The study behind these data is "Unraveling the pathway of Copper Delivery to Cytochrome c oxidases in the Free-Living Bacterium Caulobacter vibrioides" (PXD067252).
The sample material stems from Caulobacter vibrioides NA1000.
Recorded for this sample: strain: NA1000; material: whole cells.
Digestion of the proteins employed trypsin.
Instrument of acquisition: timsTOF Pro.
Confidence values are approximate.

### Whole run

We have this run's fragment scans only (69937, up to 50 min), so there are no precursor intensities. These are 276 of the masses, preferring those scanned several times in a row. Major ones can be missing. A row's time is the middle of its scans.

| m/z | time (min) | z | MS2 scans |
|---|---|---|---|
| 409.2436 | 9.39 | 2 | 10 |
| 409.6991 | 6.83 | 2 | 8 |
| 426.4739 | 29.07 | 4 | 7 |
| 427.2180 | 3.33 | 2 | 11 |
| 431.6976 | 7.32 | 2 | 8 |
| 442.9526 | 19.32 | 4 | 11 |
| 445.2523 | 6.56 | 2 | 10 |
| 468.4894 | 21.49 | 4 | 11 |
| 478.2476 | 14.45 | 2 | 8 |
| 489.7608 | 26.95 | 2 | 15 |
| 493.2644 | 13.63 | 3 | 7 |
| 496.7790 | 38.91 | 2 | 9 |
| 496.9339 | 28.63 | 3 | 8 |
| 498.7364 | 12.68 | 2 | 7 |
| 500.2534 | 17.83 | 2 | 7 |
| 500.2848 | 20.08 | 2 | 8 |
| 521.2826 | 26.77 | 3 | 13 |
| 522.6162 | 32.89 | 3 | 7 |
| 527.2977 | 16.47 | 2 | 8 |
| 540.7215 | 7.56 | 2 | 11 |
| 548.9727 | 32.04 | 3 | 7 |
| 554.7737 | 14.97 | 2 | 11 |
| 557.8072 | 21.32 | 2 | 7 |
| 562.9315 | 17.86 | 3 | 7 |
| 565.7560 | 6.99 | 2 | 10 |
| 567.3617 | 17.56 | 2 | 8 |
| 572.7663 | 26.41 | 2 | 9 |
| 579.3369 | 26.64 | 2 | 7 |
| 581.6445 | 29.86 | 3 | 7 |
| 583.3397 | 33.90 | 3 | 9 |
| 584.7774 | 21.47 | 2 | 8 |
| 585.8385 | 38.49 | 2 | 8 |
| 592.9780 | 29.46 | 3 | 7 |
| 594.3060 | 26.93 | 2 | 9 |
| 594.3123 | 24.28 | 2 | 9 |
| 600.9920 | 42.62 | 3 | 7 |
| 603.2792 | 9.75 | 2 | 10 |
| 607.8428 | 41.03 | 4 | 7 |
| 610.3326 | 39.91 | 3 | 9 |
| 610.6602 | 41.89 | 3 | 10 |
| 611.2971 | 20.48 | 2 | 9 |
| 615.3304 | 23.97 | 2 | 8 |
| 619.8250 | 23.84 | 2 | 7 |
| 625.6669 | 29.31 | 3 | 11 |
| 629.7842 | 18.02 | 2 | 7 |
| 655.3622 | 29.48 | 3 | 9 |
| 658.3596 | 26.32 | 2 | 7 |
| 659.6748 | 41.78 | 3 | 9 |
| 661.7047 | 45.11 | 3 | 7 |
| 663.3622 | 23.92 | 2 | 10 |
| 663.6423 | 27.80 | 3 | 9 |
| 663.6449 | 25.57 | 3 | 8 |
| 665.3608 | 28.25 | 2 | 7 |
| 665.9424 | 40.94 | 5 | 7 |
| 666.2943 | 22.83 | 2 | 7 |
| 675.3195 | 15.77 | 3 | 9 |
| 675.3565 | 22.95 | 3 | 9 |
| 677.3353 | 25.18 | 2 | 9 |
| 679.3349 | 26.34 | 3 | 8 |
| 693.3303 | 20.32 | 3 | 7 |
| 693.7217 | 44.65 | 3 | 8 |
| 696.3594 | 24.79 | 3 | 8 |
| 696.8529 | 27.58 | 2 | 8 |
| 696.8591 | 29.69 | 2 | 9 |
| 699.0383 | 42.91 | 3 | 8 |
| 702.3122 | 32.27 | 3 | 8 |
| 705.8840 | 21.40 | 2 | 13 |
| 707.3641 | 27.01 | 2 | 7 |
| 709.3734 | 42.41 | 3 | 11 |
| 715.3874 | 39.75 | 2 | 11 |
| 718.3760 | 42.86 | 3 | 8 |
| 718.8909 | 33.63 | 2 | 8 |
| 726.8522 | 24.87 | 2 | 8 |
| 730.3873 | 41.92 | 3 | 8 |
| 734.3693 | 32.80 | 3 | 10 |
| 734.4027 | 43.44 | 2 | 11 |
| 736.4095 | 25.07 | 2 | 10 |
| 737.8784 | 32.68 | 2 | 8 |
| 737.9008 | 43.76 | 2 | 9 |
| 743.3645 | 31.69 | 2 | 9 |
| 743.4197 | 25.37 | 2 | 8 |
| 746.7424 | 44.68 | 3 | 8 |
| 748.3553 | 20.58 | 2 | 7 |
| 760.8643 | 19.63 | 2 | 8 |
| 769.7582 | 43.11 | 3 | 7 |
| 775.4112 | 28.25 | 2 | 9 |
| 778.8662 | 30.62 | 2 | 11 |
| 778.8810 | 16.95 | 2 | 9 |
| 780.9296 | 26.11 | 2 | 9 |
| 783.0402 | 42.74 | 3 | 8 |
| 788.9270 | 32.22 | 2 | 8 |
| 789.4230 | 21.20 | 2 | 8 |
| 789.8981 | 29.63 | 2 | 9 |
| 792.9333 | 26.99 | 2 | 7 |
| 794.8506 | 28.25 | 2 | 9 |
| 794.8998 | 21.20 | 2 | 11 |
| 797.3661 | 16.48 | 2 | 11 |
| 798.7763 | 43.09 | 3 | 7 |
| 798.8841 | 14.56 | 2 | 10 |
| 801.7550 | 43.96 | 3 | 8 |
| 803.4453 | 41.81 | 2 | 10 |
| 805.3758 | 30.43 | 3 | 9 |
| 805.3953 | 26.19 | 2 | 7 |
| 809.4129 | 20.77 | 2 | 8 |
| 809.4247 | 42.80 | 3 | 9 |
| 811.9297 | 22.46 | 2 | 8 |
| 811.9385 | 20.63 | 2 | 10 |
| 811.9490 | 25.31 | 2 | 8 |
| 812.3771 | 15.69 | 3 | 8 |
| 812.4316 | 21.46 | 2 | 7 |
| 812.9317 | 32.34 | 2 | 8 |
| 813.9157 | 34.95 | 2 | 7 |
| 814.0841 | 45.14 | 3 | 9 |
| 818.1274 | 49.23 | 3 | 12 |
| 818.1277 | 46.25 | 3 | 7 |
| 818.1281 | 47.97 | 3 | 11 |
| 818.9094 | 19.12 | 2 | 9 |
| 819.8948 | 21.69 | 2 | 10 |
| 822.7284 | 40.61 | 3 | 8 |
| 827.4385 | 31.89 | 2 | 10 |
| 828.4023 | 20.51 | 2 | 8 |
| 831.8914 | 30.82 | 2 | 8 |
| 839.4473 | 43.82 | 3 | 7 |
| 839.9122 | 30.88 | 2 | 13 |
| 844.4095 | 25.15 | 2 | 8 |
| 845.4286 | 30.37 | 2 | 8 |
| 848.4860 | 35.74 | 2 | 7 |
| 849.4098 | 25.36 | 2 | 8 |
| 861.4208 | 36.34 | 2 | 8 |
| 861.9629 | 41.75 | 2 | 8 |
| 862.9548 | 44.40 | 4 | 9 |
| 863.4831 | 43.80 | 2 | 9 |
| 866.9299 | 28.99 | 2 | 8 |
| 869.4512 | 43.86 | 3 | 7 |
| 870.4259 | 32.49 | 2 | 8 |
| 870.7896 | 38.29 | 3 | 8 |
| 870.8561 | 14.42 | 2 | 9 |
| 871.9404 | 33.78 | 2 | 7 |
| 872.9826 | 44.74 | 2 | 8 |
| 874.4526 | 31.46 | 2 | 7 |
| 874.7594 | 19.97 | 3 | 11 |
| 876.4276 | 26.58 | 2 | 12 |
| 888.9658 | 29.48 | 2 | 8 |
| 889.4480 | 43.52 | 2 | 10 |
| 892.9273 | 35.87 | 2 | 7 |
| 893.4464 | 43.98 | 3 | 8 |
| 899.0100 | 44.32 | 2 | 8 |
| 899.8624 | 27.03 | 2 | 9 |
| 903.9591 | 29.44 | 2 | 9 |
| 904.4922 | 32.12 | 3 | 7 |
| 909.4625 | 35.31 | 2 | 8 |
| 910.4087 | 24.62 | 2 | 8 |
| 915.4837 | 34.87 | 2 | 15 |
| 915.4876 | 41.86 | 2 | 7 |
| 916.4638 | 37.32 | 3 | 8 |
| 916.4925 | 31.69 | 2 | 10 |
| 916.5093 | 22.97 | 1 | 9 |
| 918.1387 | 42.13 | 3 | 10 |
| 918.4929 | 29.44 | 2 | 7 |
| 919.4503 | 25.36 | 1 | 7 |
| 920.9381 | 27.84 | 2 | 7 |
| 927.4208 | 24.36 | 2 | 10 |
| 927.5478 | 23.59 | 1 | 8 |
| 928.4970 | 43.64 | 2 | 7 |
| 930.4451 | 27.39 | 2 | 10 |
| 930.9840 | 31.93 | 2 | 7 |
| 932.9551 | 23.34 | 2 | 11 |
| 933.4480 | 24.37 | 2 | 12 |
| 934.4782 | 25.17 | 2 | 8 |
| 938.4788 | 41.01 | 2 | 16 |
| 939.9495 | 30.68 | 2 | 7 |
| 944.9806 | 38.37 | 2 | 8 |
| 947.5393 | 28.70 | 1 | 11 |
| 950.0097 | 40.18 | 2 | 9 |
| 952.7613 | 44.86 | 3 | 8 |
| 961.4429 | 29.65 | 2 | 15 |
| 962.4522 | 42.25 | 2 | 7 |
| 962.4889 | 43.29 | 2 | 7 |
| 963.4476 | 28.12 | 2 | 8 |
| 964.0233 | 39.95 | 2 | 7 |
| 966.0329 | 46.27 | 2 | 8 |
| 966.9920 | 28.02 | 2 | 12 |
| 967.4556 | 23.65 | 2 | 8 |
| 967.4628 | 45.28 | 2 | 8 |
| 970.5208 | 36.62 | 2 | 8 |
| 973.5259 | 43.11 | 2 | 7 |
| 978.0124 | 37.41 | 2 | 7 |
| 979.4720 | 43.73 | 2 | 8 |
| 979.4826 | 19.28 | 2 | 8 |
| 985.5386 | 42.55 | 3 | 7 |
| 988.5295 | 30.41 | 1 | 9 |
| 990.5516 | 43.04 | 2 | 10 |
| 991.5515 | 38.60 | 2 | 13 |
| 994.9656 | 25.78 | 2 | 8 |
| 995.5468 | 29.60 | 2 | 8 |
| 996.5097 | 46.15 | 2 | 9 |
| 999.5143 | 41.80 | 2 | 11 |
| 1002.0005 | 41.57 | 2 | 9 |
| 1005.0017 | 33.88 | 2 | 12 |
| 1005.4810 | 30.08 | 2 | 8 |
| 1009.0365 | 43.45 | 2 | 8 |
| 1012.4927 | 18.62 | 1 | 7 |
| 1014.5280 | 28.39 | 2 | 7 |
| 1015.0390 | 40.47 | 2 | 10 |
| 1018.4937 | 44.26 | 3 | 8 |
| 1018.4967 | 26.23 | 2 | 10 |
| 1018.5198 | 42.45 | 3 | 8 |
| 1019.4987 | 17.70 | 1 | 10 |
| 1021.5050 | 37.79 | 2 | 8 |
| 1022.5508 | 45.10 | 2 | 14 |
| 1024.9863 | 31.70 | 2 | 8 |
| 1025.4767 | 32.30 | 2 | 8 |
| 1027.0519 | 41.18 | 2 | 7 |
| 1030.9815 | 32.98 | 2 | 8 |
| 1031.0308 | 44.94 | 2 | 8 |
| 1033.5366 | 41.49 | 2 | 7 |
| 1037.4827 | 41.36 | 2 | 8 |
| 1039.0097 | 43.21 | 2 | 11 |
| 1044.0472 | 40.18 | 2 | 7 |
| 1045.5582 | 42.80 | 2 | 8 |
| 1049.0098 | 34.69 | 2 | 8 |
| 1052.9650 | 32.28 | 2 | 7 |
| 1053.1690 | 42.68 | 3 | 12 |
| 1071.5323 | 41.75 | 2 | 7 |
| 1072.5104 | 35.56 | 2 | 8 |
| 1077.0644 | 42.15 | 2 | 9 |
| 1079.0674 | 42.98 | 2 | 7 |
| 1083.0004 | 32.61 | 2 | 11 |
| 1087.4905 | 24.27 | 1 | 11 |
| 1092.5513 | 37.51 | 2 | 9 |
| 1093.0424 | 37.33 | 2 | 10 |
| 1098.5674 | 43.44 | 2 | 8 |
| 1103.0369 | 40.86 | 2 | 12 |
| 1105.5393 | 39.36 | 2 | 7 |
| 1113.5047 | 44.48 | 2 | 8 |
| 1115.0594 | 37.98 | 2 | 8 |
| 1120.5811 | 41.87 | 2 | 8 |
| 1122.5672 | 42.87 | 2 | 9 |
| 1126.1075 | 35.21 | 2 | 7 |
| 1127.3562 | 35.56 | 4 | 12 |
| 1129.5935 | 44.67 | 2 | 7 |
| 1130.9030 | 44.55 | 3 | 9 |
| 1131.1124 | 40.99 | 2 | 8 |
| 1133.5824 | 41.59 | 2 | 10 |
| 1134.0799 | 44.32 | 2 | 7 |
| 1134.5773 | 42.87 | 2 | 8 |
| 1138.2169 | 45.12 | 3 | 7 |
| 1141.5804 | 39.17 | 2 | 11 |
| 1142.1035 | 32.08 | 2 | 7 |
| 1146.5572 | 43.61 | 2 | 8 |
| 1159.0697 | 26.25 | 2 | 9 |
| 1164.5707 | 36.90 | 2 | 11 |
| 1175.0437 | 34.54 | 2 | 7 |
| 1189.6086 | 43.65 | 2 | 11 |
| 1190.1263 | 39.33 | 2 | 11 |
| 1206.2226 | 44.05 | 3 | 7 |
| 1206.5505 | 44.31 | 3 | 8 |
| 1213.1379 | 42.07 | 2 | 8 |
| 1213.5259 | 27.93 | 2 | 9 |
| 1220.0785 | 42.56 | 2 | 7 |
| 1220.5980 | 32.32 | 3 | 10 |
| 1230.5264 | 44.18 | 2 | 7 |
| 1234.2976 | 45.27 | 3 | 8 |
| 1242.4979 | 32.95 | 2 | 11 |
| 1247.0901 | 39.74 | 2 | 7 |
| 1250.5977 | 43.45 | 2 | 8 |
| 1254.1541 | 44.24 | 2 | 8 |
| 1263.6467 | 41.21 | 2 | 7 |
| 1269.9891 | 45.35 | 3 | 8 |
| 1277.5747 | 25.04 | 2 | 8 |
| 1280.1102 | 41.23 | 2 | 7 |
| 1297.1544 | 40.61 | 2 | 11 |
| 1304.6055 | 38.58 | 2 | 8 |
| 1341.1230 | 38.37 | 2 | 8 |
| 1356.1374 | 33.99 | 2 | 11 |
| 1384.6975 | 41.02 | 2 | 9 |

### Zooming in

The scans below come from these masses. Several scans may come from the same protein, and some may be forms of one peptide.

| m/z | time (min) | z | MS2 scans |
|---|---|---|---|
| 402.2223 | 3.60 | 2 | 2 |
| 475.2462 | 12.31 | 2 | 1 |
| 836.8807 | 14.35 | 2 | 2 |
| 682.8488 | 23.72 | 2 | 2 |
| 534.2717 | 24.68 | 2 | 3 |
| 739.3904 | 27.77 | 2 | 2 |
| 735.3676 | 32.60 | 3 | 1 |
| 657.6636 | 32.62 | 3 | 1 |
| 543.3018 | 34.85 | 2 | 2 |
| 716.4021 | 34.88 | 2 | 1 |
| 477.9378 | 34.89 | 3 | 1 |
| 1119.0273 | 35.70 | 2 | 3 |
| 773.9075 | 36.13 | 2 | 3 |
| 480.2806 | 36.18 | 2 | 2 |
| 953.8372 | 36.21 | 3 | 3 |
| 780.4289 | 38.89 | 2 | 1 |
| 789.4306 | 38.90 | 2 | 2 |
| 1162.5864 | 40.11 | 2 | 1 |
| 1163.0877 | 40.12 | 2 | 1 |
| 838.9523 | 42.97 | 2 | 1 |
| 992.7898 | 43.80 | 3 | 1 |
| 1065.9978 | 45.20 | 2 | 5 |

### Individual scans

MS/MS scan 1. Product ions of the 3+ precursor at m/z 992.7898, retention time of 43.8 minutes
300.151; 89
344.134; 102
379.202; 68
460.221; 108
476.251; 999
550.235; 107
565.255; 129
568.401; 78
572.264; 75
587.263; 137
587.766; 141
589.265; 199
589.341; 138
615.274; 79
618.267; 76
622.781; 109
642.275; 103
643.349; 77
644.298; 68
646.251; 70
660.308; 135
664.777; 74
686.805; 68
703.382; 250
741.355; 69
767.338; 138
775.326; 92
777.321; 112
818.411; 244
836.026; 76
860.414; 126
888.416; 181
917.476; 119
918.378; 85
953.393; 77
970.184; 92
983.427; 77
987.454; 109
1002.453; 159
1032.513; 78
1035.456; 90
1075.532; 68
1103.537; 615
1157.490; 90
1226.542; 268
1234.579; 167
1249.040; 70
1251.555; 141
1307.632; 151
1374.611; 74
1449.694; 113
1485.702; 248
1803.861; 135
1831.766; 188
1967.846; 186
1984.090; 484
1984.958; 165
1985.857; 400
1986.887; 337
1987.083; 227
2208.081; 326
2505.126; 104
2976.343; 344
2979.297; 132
Call: QMTVEADLNNGAQLGEAMADVDNLPTMK [highly likely]
Fragment ions:
* 344.134 = b3-NH3
* 379.202 = y3
* 460.221 = b4
* 476.251 = y4
* 589.265 = b5
* 589.341 = y5
* 644.298 = y12-H2O^2
* 660.308 = b6
* 703.382 = y6
* 775.326 = b7
* 818.411 = y7
* 860.414 = a8
* 888.416 = b8
* 917.476 = y8
* 1002.453 = b9
* 1032.513 = y9
* 1103.537 = y10
* 1226.542 = b12-H2O
* 1234.579 = y11
* 1485.702 = b14
* 1803.861 = y17

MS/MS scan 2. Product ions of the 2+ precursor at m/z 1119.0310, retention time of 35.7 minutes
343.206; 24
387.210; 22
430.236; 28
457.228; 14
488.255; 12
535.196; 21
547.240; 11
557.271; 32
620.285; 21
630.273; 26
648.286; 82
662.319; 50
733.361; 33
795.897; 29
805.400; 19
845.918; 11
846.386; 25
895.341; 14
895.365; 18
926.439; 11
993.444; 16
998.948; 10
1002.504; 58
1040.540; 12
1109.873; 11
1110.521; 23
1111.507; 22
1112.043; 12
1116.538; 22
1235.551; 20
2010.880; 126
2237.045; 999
Call: LIC[Carbamidomethyl]C[Carbamidomethyl]TPTFQNPTAATMSPAR [almost certain]
Fragment ions:
* 343.206 = y3
* 387.210 = b3
* 430.236 = y4
* 535.196 = IC[Carbamidomethyl]C[Carbamidomethyl]T internal
* 547.240 = b4
* 620.285 = a5
* 630.273 = b5-H2O
* 648.286 = b5
* 662.319 = y6
* 733.361 = y7
* 845.918 = y16^2
* 846.386 = b7
* 993.444 = b8
* 1002.504 = y10
* 1110.521 = precursor-NH3^2
* 1116.538 = y11
* 1235.551 = b10
* 2010.880 = y18
* 2237.045 = precursor

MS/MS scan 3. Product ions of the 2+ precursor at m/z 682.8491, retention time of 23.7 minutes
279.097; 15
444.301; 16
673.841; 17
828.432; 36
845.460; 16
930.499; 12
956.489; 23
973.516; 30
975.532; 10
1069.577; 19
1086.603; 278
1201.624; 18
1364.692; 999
Call: YDIGAGTNEIRR [highly likely]
Fragment ions:
* 279.097 = b2
* 444.301 = y3
* 673.841 = precursor-H2O^2
* 828.432 = y7-NH3
* 845.460 = y7
* 956.489 = y9-NH3
* 973.516 = y9
* 1069.577 = y10-NH3
* 1086.603 = y10
* 1201.624 = y11
* 1364.692 = precursor

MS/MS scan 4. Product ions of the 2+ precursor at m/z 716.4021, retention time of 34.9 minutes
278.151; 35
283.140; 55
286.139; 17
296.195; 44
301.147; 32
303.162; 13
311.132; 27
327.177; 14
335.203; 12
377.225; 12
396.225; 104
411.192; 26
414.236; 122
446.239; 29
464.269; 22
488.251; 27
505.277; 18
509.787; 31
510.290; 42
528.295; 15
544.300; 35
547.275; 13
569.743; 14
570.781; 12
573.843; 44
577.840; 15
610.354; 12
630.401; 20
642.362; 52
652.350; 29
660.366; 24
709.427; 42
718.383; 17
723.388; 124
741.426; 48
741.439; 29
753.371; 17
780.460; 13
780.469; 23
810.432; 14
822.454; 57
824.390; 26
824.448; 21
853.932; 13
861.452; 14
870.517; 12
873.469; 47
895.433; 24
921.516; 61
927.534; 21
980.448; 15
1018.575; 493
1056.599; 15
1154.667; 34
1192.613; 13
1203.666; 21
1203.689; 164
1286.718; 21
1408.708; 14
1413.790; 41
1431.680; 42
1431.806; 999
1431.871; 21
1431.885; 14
Call: LDGKPVVAFQVMK [almost certain]
Fragment ions:
* 278.151 = y2
* 286.139 = b3
* 296.195 = PVV internal
* 377.225 = y3
* 396.225 = b4-H2O
* 414.236 = b4
* 446.239 = VAFQ internal
* 464.269 = b9^2
* 488.251 = y4-NH3
* 505.277 = y4
* 509.787 = y9^2
* 528.295 = b10^2
* 573.843 = y10^2
* 577.840 = b11^2
* 610.354 = b6
* 642.362 = PVVAFQ internal
* 652.350 = y5
* 709.427 = b7
* 723.388 = y6
* 780.460 = b8
* 822.454 = y7
* 921.516 = y8
* 927.534 = b9
* 1018.575 = y9
* 1154.667 = b11
* 1203.689 = y11
* 1431.806 = precursor

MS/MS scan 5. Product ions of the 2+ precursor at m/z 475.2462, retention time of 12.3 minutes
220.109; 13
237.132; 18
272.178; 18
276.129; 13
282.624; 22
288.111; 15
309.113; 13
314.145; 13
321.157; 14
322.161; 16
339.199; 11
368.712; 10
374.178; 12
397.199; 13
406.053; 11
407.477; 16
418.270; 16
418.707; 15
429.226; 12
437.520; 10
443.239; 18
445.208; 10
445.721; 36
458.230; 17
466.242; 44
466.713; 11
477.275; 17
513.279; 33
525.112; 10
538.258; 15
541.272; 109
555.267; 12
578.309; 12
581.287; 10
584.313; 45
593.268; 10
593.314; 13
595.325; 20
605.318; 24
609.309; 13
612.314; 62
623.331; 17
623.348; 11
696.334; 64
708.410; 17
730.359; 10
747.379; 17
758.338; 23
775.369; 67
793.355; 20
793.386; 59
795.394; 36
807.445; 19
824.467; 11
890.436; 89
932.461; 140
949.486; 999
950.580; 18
Call: RPSAEAYR [almost certain]
Fragment ions:
* 237.132 = b2-NH3
* 321.157 = y2-NH3
* 397.199 = y7^2
* 466.242 = precursor-H2O^2
* 513.279 = a5
* 538.258 = y4
* 541.272 = b5
* 584.313 = a6
* 609.309 = y5
* 612.314 = b6
* 696.334 = y6
* 747.379 = a7
* 758.338 = b7-NH3
* 775.369 = b7
* 793.386 = y7
* 949.486 = precursor

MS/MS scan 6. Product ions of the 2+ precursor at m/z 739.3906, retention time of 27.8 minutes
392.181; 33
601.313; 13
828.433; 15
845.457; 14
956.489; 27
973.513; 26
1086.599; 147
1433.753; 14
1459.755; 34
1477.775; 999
Relative to scan 3, the neutral mass is about 113.08 Da heavier. Shared peaks include scan 3's y7, y9 and y10. Moved by the same mass: that scan's b2 to 392.181 (b3 here).
Call: LYDIGAGTNEIRR [highly likely]
Fragment ions:
* 392.181 = b3
* 601.313 = y11^2
* 828.433 = y7-NH3
* 845.457 = y7
* 956.489 = y9-NH3
* 973.513 = y9
* 1086.599 = y10
* 1477.775 = precursor

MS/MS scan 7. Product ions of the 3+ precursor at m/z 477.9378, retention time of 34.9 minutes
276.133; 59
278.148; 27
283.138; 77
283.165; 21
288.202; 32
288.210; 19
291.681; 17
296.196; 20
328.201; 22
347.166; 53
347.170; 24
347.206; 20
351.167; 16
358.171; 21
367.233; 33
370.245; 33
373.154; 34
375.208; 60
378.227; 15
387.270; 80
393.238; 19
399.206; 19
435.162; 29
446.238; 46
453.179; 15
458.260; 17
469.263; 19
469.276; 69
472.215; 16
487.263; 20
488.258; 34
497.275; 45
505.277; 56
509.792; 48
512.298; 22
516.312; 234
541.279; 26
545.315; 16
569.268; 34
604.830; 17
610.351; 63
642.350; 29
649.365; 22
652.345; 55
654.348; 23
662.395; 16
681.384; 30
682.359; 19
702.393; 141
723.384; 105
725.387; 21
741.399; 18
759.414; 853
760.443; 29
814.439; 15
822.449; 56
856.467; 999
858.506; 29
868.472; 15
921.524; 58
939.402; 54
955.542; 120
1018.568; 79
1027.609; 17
Same neutral mass as scan 4, at another charge and at about the same time. The peaks in common include that scan's y2, y4, y5, y6, y7, y8, y9 and y9^2.
Call: LDGKPVVAFQVMK [highly likely]
Fragment ions:
* 278.148 = y2
* 487.263 = y4-H2O
* 505.277 = y4
* 509.792 = y9^2
* 610.351 = b6
* 652.345 = y5
* 723.384 = y6
* 822.449 = y7
* 921.524 = y8
* 1018.568 = y9
Likely co-fragmented peptide: VPGWEVIR (2+), giving y2 288.202, y3 387.270, y4 516.312, b5 569.268, y5 702.393, y6 759.414, y7 856.467

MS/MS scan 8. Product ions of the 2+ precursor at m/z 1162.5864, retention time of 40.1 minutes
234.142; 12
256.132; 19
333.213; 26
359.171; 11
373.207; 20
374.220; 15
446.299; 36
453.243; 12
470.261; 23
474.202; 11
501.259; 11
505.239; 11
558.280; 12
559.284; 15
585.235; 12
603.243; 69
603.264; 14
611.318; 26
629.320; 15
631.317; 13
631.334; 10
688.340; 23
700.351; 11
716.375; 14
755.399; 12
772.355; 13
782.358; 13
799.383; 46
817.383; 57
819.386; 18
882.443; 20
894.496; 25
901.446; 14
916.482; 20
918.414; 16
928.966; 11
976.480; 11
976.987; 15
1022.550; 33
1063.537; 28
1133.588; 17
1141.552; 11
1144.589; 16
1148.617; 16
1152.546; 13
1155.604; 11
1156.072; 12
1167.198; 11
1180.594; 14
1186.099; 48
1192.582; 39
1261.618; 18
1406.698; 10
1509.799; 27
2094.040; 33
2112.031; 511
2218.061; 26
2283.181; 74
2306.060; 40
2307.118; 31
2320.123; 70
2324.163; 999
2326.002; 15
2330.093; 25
Call: SSVVQGASTTTIEFNLGEDLQK [highly likely]
Fragment ions:
* 256.132 = b3-H2O
* 373.207 = b4
* 501.259 = b5
* 558.280 = b6
* 611.318 = b7-H2O
* 629.320 = b7
* 799.383 = b9-H2O
* 916.482 = y8
* 976.480 = y18^2
* 976.987 = y18^2 13C
* 1063.537 = y9
* 1192.582 = y10
* 1261.618 = b13
* 1406.698 = y12
* 2324.163 = precursor

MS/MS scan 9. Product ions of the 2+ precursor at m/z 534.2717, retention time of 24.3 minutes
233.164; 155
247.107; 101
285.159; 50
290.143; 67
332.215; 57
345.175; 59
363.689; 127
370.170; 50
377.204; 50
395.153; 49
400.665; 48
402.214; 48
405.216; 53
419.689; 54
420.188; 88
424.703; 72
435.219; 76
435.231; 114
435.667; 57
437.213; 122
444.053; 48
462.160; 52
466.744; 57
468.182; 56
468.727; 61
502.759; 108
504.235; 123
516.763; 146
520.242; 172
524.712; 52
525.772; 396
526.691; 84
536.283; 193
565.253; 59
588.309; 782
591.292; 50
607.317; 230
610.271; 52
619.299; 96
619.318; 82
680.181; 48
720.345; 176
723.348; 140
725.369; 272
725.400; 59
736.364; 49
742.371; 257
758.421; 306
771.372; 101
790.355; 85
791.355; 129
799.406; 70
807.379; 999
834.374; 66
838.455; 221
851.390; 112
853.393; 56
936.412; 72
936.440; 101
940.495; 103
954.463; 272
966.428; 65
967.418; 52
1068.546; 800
Call: IFSTVDETR [almost certain]
Fragment ions:
* 233.164 = a2
* 405.216 = y3
* 468.727 = y8-H2O^2
* 520.242 = y4
* 619.299 = y5
* 720.345 = y6
* 790.355 = y7-NH3
* 807.379 = y7
* 936.440 = y8-H2O
* 954.463 = y8

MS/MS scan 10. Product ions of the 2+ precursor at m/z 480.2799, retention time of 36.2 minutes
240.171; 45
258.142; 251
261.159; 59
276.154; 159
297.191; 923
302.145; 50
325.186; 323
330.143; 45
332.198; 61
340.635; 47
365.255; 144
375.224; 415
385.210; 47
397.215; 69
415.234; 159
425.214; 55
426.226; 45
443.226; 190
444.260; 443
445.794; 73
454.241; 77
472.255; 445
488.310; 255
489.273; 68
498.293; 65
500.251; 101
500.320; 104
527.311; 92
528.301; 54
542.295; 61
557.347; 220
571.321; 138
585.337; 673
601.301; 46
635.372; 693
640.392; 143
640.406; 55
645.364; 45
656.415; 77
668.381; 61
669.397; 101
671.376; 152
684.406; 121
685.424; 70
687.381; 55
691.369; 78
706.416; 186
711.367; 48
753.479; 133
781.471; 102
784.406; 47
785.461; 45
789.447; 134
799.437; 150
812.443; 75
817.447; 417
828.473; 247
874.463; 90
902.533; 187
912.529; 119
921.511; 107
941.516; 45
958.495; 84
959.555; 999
Call: GIT[Dehydrated]AFIVEK [about even] or GIT[Dehydrated]AFLVEK [about even]
These differ only by I and L, which have the same mass.
Fragment ions, taking the likeliest candidate:
* 258.142 = y2-H2O
* 276.154 = y2
* 297.191 = a4
* 325.186 = b4
* 332.198 = AFI internal
* 375.224 = y3
* 415.234 = IT[Dehydrated]AF internal
* 444.260 = a5
* 454.241 = b5-H2O
* 472.255 = b5
* 488.310 = y4
* 489.273 = FIVE internal
* 557.347 = a6
* 585.337 = b6
* 635.372 = y5
* 656.415 = a7
* 684.406 = b7
* 706.416 = y6
* 789.447 = y7
* 902.533 = y8
* 959.555 = precursor

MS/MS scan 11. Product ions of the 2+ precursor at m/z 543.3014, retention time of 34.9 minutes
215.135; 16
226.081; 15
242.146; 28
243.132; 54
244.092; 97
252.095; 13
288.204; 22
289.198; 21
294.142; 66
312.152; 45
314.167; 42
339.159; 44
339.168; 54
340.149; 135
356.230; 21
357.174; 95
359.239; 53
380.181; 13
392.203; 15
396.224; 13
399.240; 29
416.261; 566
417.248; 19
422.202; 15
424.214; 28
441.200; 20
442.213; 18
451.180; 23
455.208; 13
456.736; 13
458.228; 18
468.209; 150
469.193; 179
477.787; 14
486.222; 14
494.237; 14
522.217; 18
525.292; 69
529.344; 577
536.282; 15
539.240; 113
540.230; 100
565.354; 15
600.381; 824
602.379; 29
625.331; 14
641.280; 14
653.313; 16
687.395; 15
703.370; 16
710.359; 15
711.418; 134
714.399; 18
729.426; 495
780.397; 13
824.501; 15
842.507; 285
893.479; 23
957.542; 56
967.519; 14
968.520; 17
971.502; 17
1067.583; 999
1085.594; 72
Call: QDLEALGALR [almost certain]
Fragment ions:
* 226.081 = b2-H2O
* 243.132 = LE internal
* 244.092 = b2
* 288.204 = y2
* 339.168 = b3-H2O
* 340.149 = b3-NH3
* 357.174 = b3
* 359.239 = y3
* 399.240 = y4-NH3
* 416.261 = y4
* 468.209 = b4-H2O
* 469.193 = b4-NH3
* 486.222 = b4
* 529.344 = y5
* 539.240 = b5-H2O
* 540.230 = b5-NH3
* 600.381 = y6
* 653.313 = b6-NH3
* 711.418 = y7-H2O
* 729.426 = y7
* 780.397 = b8-H2O
* 824.501 = y8-H2O
* 842.507 = y8
* 893.479 = b9-H2O
* 957.542 = y9
* 1085.594 = precursor

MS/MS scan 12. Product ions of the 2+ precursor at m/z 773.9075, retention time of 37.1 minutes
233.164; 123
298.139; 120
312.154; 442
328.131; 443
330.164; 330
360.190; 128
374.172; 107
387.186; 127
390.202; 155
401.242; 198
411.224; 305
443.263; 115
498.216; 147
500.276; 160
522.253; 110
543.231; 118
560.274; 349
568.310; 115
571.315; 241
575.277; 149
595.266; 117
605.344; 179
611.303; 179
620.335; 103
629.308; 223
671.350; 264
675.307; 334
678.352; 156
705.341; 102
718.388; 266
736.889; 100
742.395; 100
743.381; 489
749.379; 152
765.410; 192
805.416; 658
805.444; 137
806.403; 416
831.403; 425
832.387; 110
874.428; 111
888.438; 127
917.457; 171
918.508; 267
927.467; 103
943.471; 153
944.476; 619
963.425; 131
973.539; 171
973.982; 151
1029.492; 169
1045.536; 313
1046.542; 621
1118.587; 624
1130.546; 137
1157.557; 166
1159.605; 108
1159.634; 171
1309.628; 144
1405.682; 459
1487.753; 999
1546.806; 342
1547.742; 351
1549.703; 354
Call: LDTVAELSFQAGPAK [almost certain]
Fragment ions:
* 312.154 = b3-H2O
* 330.164 = b3
* 387.186 = DTVA internal
* 411.224 = b4-H2O
* 443.263 = y5
* 500.276 = b5
* 571.315 = y6
* 611.303 = b6-H2O
* 629.308 = b6
* 718.388 = y7
* 742.395 = b7
* 765.410 = precursor-NH3^2
* 805.416 = y8
* 918.508 = y9
* 1118.587 = y11
* 1546.806 = precursor

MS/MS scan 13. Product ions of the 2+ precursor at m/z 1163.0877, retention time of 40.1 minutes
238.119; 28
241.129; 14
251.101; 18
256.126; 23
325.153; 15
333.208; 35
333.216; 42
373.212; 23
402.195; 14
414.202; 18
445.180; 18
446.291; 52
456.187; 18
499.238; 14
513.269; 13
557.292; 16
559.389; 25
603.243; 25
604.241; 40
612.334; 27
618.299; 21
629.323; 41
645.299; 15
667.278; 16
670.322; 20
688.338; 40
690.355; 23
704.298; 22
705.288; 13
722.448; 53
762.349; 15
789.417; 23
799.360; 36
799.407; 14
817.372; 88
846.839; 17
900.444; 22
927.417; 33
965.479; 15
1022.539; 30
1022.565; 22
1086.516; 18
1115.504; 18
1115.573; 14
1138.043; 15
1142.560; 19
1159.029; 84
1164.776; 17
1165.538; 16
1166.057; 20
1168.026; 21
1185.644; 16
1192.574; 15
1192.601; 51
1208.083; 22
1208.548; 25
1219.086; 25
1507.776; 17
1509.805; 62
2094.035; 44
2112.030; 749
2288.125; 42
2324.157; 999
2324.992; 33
Call: SSVVQGASTTTIEFNLGEDLQK isolated at M+1 [about even]
Fragment ions:
* 256.126 = b3-H2O
* 373.212 = b4
* 629.323 = b7
* 799.407 = b9-H2O
* 900.444 = b10-H2O
* 1115.573 = b12-NH3
* 1192.574 = y10
* 1507.776 = y13
* 2324.157 = precursor

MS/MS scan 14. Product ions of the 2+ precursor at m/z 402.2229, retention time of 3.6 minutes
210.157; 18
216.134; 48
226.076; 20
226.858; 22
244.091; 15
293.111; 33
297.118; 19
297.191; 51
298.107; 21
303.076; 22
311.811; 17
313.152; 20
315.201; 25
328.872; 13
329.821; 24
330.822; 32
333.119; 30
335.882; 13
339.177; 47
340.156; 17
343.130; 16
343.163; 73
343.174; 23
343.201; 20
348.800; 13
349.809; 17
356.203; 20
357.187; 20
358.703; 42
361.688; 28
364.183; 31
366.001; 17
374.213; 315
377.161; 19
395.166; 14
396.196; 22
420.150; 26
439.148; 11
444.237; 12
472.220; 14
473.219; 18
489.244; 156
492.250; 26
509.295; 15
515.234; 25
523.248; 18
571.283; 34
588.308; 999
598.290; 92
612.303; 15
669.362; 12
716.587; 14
Call: SKVDQAR [almost certain]
Fragment ions:
* 216.134 = b2
* 244.091 = DQ internal
* 297.191 = b3-H2O
* 315.201 = b3
* 343.163 = VDQ internal
* 356.203 = y3-H2O
* 357.187 = y3-NH3
* 358.703 = y6^2
* 374.213 = y3
* 472.220 = y4-NH3
* 489.244 = y4
* 571.283 = y5-NH3
* 588.308 = y5
* 612.303 = b6-NH3

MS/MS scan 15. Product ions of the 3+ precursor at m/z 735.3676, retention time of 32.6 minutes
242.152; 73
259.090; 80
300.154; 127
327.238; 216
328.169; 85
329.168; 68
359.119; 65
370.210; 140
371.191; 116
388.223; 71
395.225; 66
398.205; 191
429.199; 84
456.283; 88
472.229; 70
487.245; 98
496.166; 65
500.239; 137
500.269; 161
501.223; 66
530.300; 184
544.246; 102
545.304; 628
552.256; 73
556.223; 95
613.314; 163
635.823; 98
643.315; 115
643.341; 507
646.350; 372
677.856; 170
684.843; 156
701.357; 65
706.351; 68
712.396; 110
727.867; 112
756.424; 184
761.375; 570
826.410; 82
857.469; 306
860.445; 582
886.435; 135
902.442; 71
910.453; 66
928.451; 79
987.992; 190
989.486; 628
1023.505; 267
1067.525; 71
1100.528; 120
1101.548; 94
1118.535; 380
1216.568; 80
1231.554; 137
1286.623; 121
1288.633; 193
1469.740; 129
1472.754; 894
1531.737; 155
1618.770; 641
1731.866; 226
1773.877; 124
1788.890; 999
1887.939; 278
Call: ASASVGLSYGAHSNLC[Carbamidomethyl]VNQIR [almost certain]
Fragment ions:
* 398.205 = b5-H2O
* 530.300 = y4
* 684.843 = y12^2
* 886.435 = y16-NH3^2
* 987.992 = y18^2
* 1023.505 = y19^2
* 1101.548 = b12
* 1531.737 = y13
* 1618.770 = y14
* 1731.866 = y15
* 1788.890 = y16
* 1887.939 = y17
Likely co-fragmented peptide: AIANDETLPLEER (2+), giving b4 370.210, y5 643.341, y6 756.424, y7 857.469, y11 1286.623

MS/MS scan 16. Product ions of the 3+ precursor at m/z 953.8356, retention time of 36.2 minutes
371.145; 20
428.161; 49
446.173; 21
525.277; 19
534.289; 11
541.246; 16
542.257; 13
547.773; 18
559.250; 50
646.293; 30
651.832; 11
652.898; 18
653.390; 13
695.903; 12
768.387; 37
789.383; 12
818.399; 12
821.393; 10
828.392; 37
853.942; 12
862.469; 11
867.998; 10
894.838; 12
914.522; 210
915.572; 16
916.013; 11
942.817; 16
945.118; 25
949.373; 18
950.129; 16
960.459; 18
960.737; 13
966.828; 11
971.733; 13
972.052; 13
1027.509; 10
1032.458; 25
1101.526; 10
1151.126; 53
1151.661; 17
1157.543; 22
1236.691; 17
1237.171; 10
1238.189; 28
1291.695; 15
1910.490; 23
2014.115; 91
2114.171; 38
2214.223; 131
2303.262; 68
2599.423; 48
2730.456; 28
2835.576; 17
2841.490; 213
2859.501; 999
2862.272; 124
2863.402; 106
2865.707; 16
Call: EMQGLSTVADPRPSSPPSGPEILIRPK [highly likely]
Fragment ions:
* 371.145 = b3-H2O
* 428.161 = b4-H2O
* 446.173 = b4
* 525.277 = PRPSS internal
* 541.246 = b5-H2O
* 559.250 = b5
* 646.293 = b6
* 695.903 = y13^2
* 818.399 = b16-H2O^2
* 828.392 = b8-H2O
* 914.522 = y17^2
* 972.052 = y18^2
* 1032.458 = b10
* 1151.126 = y22^2
* 1291.695 = y25-NH3^2
* 2014.115 = y19
* 2214.223 = y21
* 2599.423 = y25
* 2730.456 = y26
* 2859.501 = precursor

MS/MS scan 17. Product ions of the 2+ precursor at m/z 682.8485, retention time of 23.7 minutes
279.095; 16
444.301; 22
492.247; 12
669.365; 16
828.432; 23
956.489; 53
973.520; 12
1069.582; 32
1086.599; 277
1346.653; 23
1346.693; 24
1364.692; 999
The same precursor as scan 3 and at about the same time. Recurring here: that scan's b2, y3, y9 and y10.
Call: YDIGAGTNEIRR [highly likely]
Fragment ions:
* 279.095 = b2
* 444.301 = y3
* 828.432 = y7-NH3
* 956.489 = y9-NH3
* 973.520 = y9
* 1069.582 = y10-NH3
* 1086.599 = y10
* 1364.692 = precursor

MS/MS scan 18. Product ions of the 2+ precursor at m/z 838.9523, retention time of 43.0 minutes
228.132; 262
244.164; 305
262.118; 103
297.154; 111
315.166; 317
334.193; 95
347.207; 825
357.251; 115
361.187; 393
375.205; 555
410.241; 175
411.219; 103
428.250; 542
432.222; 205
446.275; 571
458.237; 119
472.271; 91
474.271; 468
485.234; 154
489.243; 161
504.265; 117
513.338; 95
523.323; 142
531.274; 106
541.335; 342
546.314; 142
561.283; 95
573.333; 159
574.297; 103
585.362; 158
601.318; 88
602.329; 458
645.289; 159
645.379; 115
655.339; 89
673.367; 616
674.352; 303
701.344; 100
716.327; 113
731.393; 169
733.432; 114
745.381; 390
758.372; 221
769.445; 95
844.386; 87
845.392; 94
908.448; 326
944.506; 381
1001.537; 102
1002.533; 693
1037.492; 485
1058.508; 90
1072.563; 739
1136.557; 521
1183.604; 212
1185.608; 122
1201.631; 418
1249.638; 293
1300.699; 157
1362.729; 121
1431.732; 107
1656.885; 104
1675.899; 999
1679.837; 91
Call: NSILLVEYAIEQER [highly likely]
Fragment ions:
* 297.154 = b3-H2O
* 315.166 = b3
* 410.241 = b4-H2O
* 411.219 = b4-NH3
* 428.250 = b4
* 432.222 = y3
* 513.338 = a5
* 523.323 = b5-H2O
* 541.335 = b5
* 674.352 = y5
* 745.381 = y6
* 769.445 = b7
* 908.448 = y7
* 1037.492 = y8
* 1136.557 = y9
* 1249.638 = y10
* 1362.729 = y11
Likely co-fragmented peptide: LGGFVQAGPDFIDIPK (2+), giving b3 228.132, y2 244.164, y3 357.251, b4 375.205, b5 474.271, y5 585.362, b6 602.329, b7 673.367, y8 944.506, y10 1072.563

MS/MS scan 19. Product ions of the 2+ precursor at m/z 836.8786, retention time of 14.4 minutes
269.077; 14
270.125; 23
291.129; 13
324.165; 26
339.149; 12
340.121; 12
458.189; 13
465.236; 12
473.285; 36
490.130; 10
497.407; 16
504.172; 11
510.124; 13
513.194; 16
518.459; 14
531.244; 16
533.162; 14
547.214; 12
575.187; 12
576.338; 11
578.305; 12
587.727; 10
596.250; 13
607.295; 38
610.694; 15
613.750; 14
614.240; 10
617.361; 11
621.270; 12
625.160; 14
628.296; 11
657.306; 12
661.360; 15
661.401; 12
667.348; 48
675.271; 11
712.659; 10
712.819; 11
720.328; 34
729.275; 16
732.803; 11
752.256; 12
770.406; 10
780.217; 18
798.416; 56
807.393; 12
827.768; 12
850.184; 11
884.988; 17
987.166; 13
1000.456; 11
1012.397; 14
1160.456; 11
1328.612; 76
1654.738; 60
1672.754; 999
Call: SEQN[Deamidated]NTAEHSTGQLR [more likely than not]
Fragment ions:
* 473.285 = y4
* 607.295 = y11^2
* 661.360 = y6
* 720.328 = y13-NH3^2
* 729.275 = b7-NH3
* 798.416 = y7
* 1012.397 = b9
* 1328.612 = y12
* 1672.754 = precursor

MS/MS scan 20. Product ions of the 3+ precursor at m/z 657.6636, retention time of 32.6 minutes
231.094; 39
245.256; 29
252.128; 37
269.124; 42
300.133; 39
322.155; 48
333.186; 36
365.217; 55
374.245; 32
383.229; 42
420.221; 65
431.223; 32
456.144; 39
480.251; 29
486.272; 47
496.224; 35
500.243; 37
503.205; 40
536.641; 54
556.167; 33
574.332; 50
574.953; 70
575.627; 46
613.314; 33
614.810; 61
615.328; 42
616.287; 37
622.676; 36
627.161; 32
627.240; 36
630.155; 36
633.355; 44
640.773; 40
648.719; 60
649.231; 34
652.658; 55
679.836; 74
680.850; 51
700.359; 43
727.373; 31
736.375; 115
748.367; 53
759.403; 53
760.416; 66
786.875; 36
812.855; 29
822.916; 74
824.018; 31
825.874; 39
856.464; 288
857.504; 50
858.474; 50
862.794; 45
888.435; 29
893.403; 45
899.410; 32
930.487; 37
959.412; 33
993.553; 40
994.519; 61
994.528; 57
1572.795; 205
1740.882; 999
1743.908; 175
Call: TEPATLMAYHPGAGSLAQR [highly likely]
Fragment ions:
* 231.094 = b2
* 383.229 = PATL internal
* 420.221 = y9-NH3^2
* 500.243 = b5
* 503.205 = MAYH internal
* 574.332 = y5
* 613.314 = b6
* 679.836 = y13^2
* 727.373 = y14-H2O^2
* 736.375 = y14^2
* 759.403 = y8
* 856.464 = y9
* 1572.795 = y15
* 1740.882 = y17

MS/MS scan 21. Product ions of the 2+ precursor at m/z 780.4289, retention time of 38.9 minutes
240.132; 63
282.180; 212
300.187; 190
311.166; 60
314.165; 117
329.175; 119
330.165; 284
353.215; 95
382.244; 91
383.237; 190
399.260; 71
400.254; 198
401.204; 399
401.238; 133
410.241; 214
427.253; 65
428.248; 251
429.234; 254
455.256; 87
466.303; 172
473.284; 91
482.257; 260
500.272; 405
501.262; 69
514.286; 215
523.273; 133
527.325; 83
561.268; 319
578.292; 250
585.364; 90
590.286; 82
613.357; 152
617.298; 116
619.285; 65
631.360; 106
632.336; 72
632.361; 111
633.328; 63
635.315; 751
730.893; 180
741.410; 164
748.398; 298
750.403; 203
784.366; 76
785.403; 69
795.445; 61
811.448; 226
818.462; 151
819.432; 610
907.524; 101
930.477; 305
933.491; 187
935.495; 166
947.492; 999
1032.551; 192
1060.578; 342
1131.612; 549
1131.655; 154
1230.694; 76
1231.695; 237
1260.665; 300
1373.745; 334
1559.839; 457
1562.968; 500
Call: VSLEAIQALGGAGYT[Dehydrated]K [highly likely]
Fragment ions:
* 282.180 = b3-H2O
* 300.187 = b3
* 330.165 = SLE internal
* 401.204 = SLEA internal
* 401.238 = a4
* 427.253 = LEAI internal
* 429.234 = b4
* 482.257 = b5-H2O
* 500.272 = b5
* 561.268 = y6-NH3
* 578.292 = y6
* 585.364 = a6
* 613.357 = b6
* 617.298 = y7-H2O
* 635.315 = y7
* 730.893 = y15^2
* 741.410 = b7
* 748.398 = y8
* 819.432 = y9
* 907.524 = b9-H2O
* 930.477 = y10-NH3
* 947.492 = y10
* 1060.578 = y11
* 1131.612 = y12
* 1260.665 = y13
* 1373.745 = y14
* 1559.839 = precursor

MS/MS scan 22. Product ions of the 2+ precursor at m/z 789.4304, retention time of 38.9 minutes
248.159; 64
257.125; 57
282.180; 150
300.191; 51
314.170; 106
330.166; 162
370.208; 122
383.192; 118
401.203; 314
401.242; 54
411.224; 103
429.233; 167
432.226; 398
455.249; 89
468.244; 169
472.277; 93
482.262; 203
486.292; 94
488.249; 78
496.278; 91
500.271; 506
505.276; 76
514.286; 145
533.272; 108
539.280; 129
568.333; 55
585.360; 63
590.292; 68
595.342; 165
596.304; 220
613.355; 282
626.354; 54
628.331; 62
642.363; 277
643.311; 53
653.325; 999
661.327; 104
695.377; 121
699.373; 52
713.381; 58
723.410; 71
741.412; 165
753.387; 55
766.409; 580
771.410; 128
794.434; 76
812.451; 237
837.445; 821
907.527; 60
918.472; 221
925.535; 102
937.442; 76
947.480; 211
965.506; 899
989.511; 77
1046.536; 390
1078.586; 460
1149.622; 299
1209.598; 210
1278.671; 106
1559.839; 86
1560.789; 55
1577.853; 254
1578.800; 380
Compared with scan 21, this peptide measures about 18.00 Da heavier. Recurring here: scan 21's b3, b4, b5, b6 and b7. Shifted by that mass: that scan's y6 to 596.304, y7 to 653.325, y8 to 766.409, y9 to 837.445, y10 to 965.506.
Call: VSLEAIQALGGAGYTK [almost certain]
Fragment ions:
* 248.159 = y2
* 282.180 = b3-H2O
* 300.191 = b3
* 314.170 = LEA internal
* 330.166 = SLE internal
* 370.208 = QALG internal
* 401.203 = SLEA internal
* 401.242 = a4
* 411.224 = y3
* 429.233 = b4
* 468.244 = y4
* 472.277 = a5
* 482.262 = b5-H2O
* 500.271 = b5
* 539.280 = y5
* 585.360 = a6
* 595.342 = b6-H2O
* 596.304 = y6
* 613.355 = b6
* 653.325 = y7
* 723.410 = b7-H2O
* 741.412 = b7
* 766.409 = y8
* 794.434 = b8-H2O
* 812.451 = b8
* 837.445 = y9
* 907.527 = b9-H2O
* 925.535 = b9
* 965.506 = y10
* 1078.586 = y11
* 1149.622 = y12
* 1278.671 = y13
* 1577.853 = precursor

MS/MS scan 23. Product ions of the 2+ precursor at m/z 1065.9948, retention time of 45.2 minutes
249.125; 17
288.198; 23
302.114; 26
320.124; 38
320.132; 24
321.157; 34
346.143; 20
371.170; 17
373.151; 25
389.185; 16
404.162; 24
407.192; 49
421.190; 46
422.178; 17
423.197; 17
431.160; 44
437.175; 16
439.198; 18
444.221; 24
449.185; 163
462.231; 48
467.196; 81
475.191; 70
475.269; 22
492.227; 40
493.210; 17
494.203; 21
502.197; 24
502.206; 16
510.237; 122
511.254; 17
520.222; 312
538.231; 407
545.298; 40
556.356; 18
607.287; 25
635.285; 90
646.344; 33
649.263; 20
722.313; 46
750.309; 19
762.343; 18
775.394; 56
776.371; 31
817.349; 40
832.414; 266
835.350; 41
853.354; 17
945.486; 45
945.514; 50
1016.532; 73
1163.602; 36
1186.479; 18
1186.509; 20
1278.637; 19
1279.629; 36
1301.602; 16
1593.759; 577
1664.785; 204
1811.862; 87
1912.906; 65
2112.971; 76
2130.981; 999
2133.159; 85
Call: SMTFAPSMDFALGETADAIR [almost certain]
Fragment ions:
* 249.125 = TF internal
* 288.198 = y2
* 302.114 = b3-H2O
* 320.124 = b3
* 431.160 = PSMD internal
* 439.198 = a4
* 449.185 = b4-H2O
* 467.196 = b4
* 510.237 = a5
* 520.222 = b5-H2O
* 538.231 = b5
* 545.298 = y5
* 607.287 = a6
* 635.285 = b6
* 646.344 = y6
* 649.263 = PSMDFA internal
* 722.313 = b7
* 775.394 = y7
* 832.414 = y8
* 835.350 = b8-H2O
* 853.354 = b8
* 945.486 = y9
* 1016.532 = y10
* 1163.602 = y11
* 1186.479 = b11
* 1278.637 = y12
* 1593.759 = y15
* 1664.785 = y16
* 1811.862 = y17
* 1912.906 = y18
* 2130.981 = precursor

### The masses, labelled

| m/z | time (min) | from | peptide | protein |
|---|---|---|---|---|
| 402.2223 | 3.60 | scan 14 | SKVDQAR | acrB |
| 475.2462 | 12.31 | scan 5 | RPSAEAYR | PDZ domain family protein (A0A0H3C2W3) |
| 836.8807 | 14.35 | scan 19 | SEQN[Deamidated]NTAEHSTGQLR (uncertain) | acrB, if the peptide is right |
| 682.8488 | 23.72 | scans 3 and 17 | YDIGAGTNEIRR | Isovaleryl-CoA dehydrogenase, mitochondrial (A0A0H3C9D3) |
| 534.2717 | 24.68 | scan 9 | IFSTVDETR | acrB |
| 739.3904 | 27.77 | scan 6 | LYDIGAGTNEIRR | Isovaleryl-CoA dehydrogenase, mitochondrial (A0A0H3C9D3) |
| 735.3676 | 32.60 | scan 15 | ASASVGLSYGAHSNLC[Carbamidomethyl]VNQIR | Isovaleryl-CoA dehydrogenase, mitochondrial (A0A0H3C9D3) |
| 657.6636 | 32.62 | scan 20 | TEPATLMAYHPGAGSLAQR | ARO8 family aminotransferase/HTH DNA-binding protein (A0A0H3CE95) |
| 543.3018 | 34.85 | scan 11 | QDLEALGALR | acrB |
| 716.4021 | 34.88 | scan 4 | LDGKPVVAFQVMK | acrB |
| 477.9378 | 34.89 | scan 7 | LDGKPVVAFQVMK | acrB |
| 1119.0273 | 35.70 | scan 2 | LIC[Carbamidomethyl]C[Carbamidomethyl]TPTFQNPTAATMSPAR | ARO8 family aminotransferase/HTH DNA-binding protein (A0A0H3CE95) |
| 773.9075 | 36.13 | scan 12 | LDTVAELSFQAGPAK | acrB |
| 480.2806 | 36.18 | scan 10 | GIT[Dehydrated]AFIVEK (I or L uncertain) | Isovaleryl-CoA dehydrogenase, mitochondrial (A0A0H3C9D3) |
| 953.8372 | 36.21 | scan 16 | EMQGLSTVADPRPSSPPSGPEILIRPK | acrB |
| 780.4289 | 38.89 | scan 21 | VSLEAIQALGGAGYT[Dehydrated]K | Isovaleryl-CoA dehydrogenase, mitochondrial (A0A0H3C9D3) |
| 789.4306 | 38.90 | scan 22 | VSLEAIQALGGAGYTK | Isovaleryl-CoA dehydrogenase, mitochondrial (A0A0H3C9D3) |
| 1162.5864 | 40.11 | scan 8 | SSVVQGASTTTIEFNLGEDLQK | acrB |
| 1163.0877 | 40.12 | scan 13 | SSVVQGASTTTIEFNLGEDLQK isolated at M+1 (uncertain) | acrB, if the peptide is right |
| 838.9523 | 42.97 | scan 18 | NSILLVEYAIEQER | acrB |
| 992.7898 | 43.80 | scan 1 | QMTVEADLNNGAQLGEAMADVDNLPTMK | acrB |
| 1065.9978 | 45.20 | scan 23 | SMTFAPSMDFALGETADAIR | Isovaleryl-CoA dehydrogenase, mitochondrial (A0A0H3C9D3) |

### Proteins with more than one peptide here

- Scans 1, 4, 7, 8, 9, 11, 12, 14, 16 and 18: 9 peptides of Cation/multidrug efflux pump AcrB (acrB, A0A0H3CCS3). These scans cover residues 96-117, 124-130, 288-300, 332-340, 687-713, 765-774, 785-799, 808-835 and 927-940 of its 1041 residues. Scans 13 and 19 may belong here too.
- Scans 2 and 20: 2 peptides of ARO8 family aminotransferase/HTH DNA-binding protein (CCNA_03215, A0A0H3CE95). These scans cover residues 153-171 and 261-280 of its 471 residues.
- Scans 3, 6, 10, 15, 17, 21, 22 and 23: 6 peptides of Isovaleryl-CoA dehydrogenase, mitochondrial (CCNA_02254, A0A0H3C9D3). These scans cover residues 2-21, 87-107, 186-194, 336-351 and 364-376 of its 386 residues.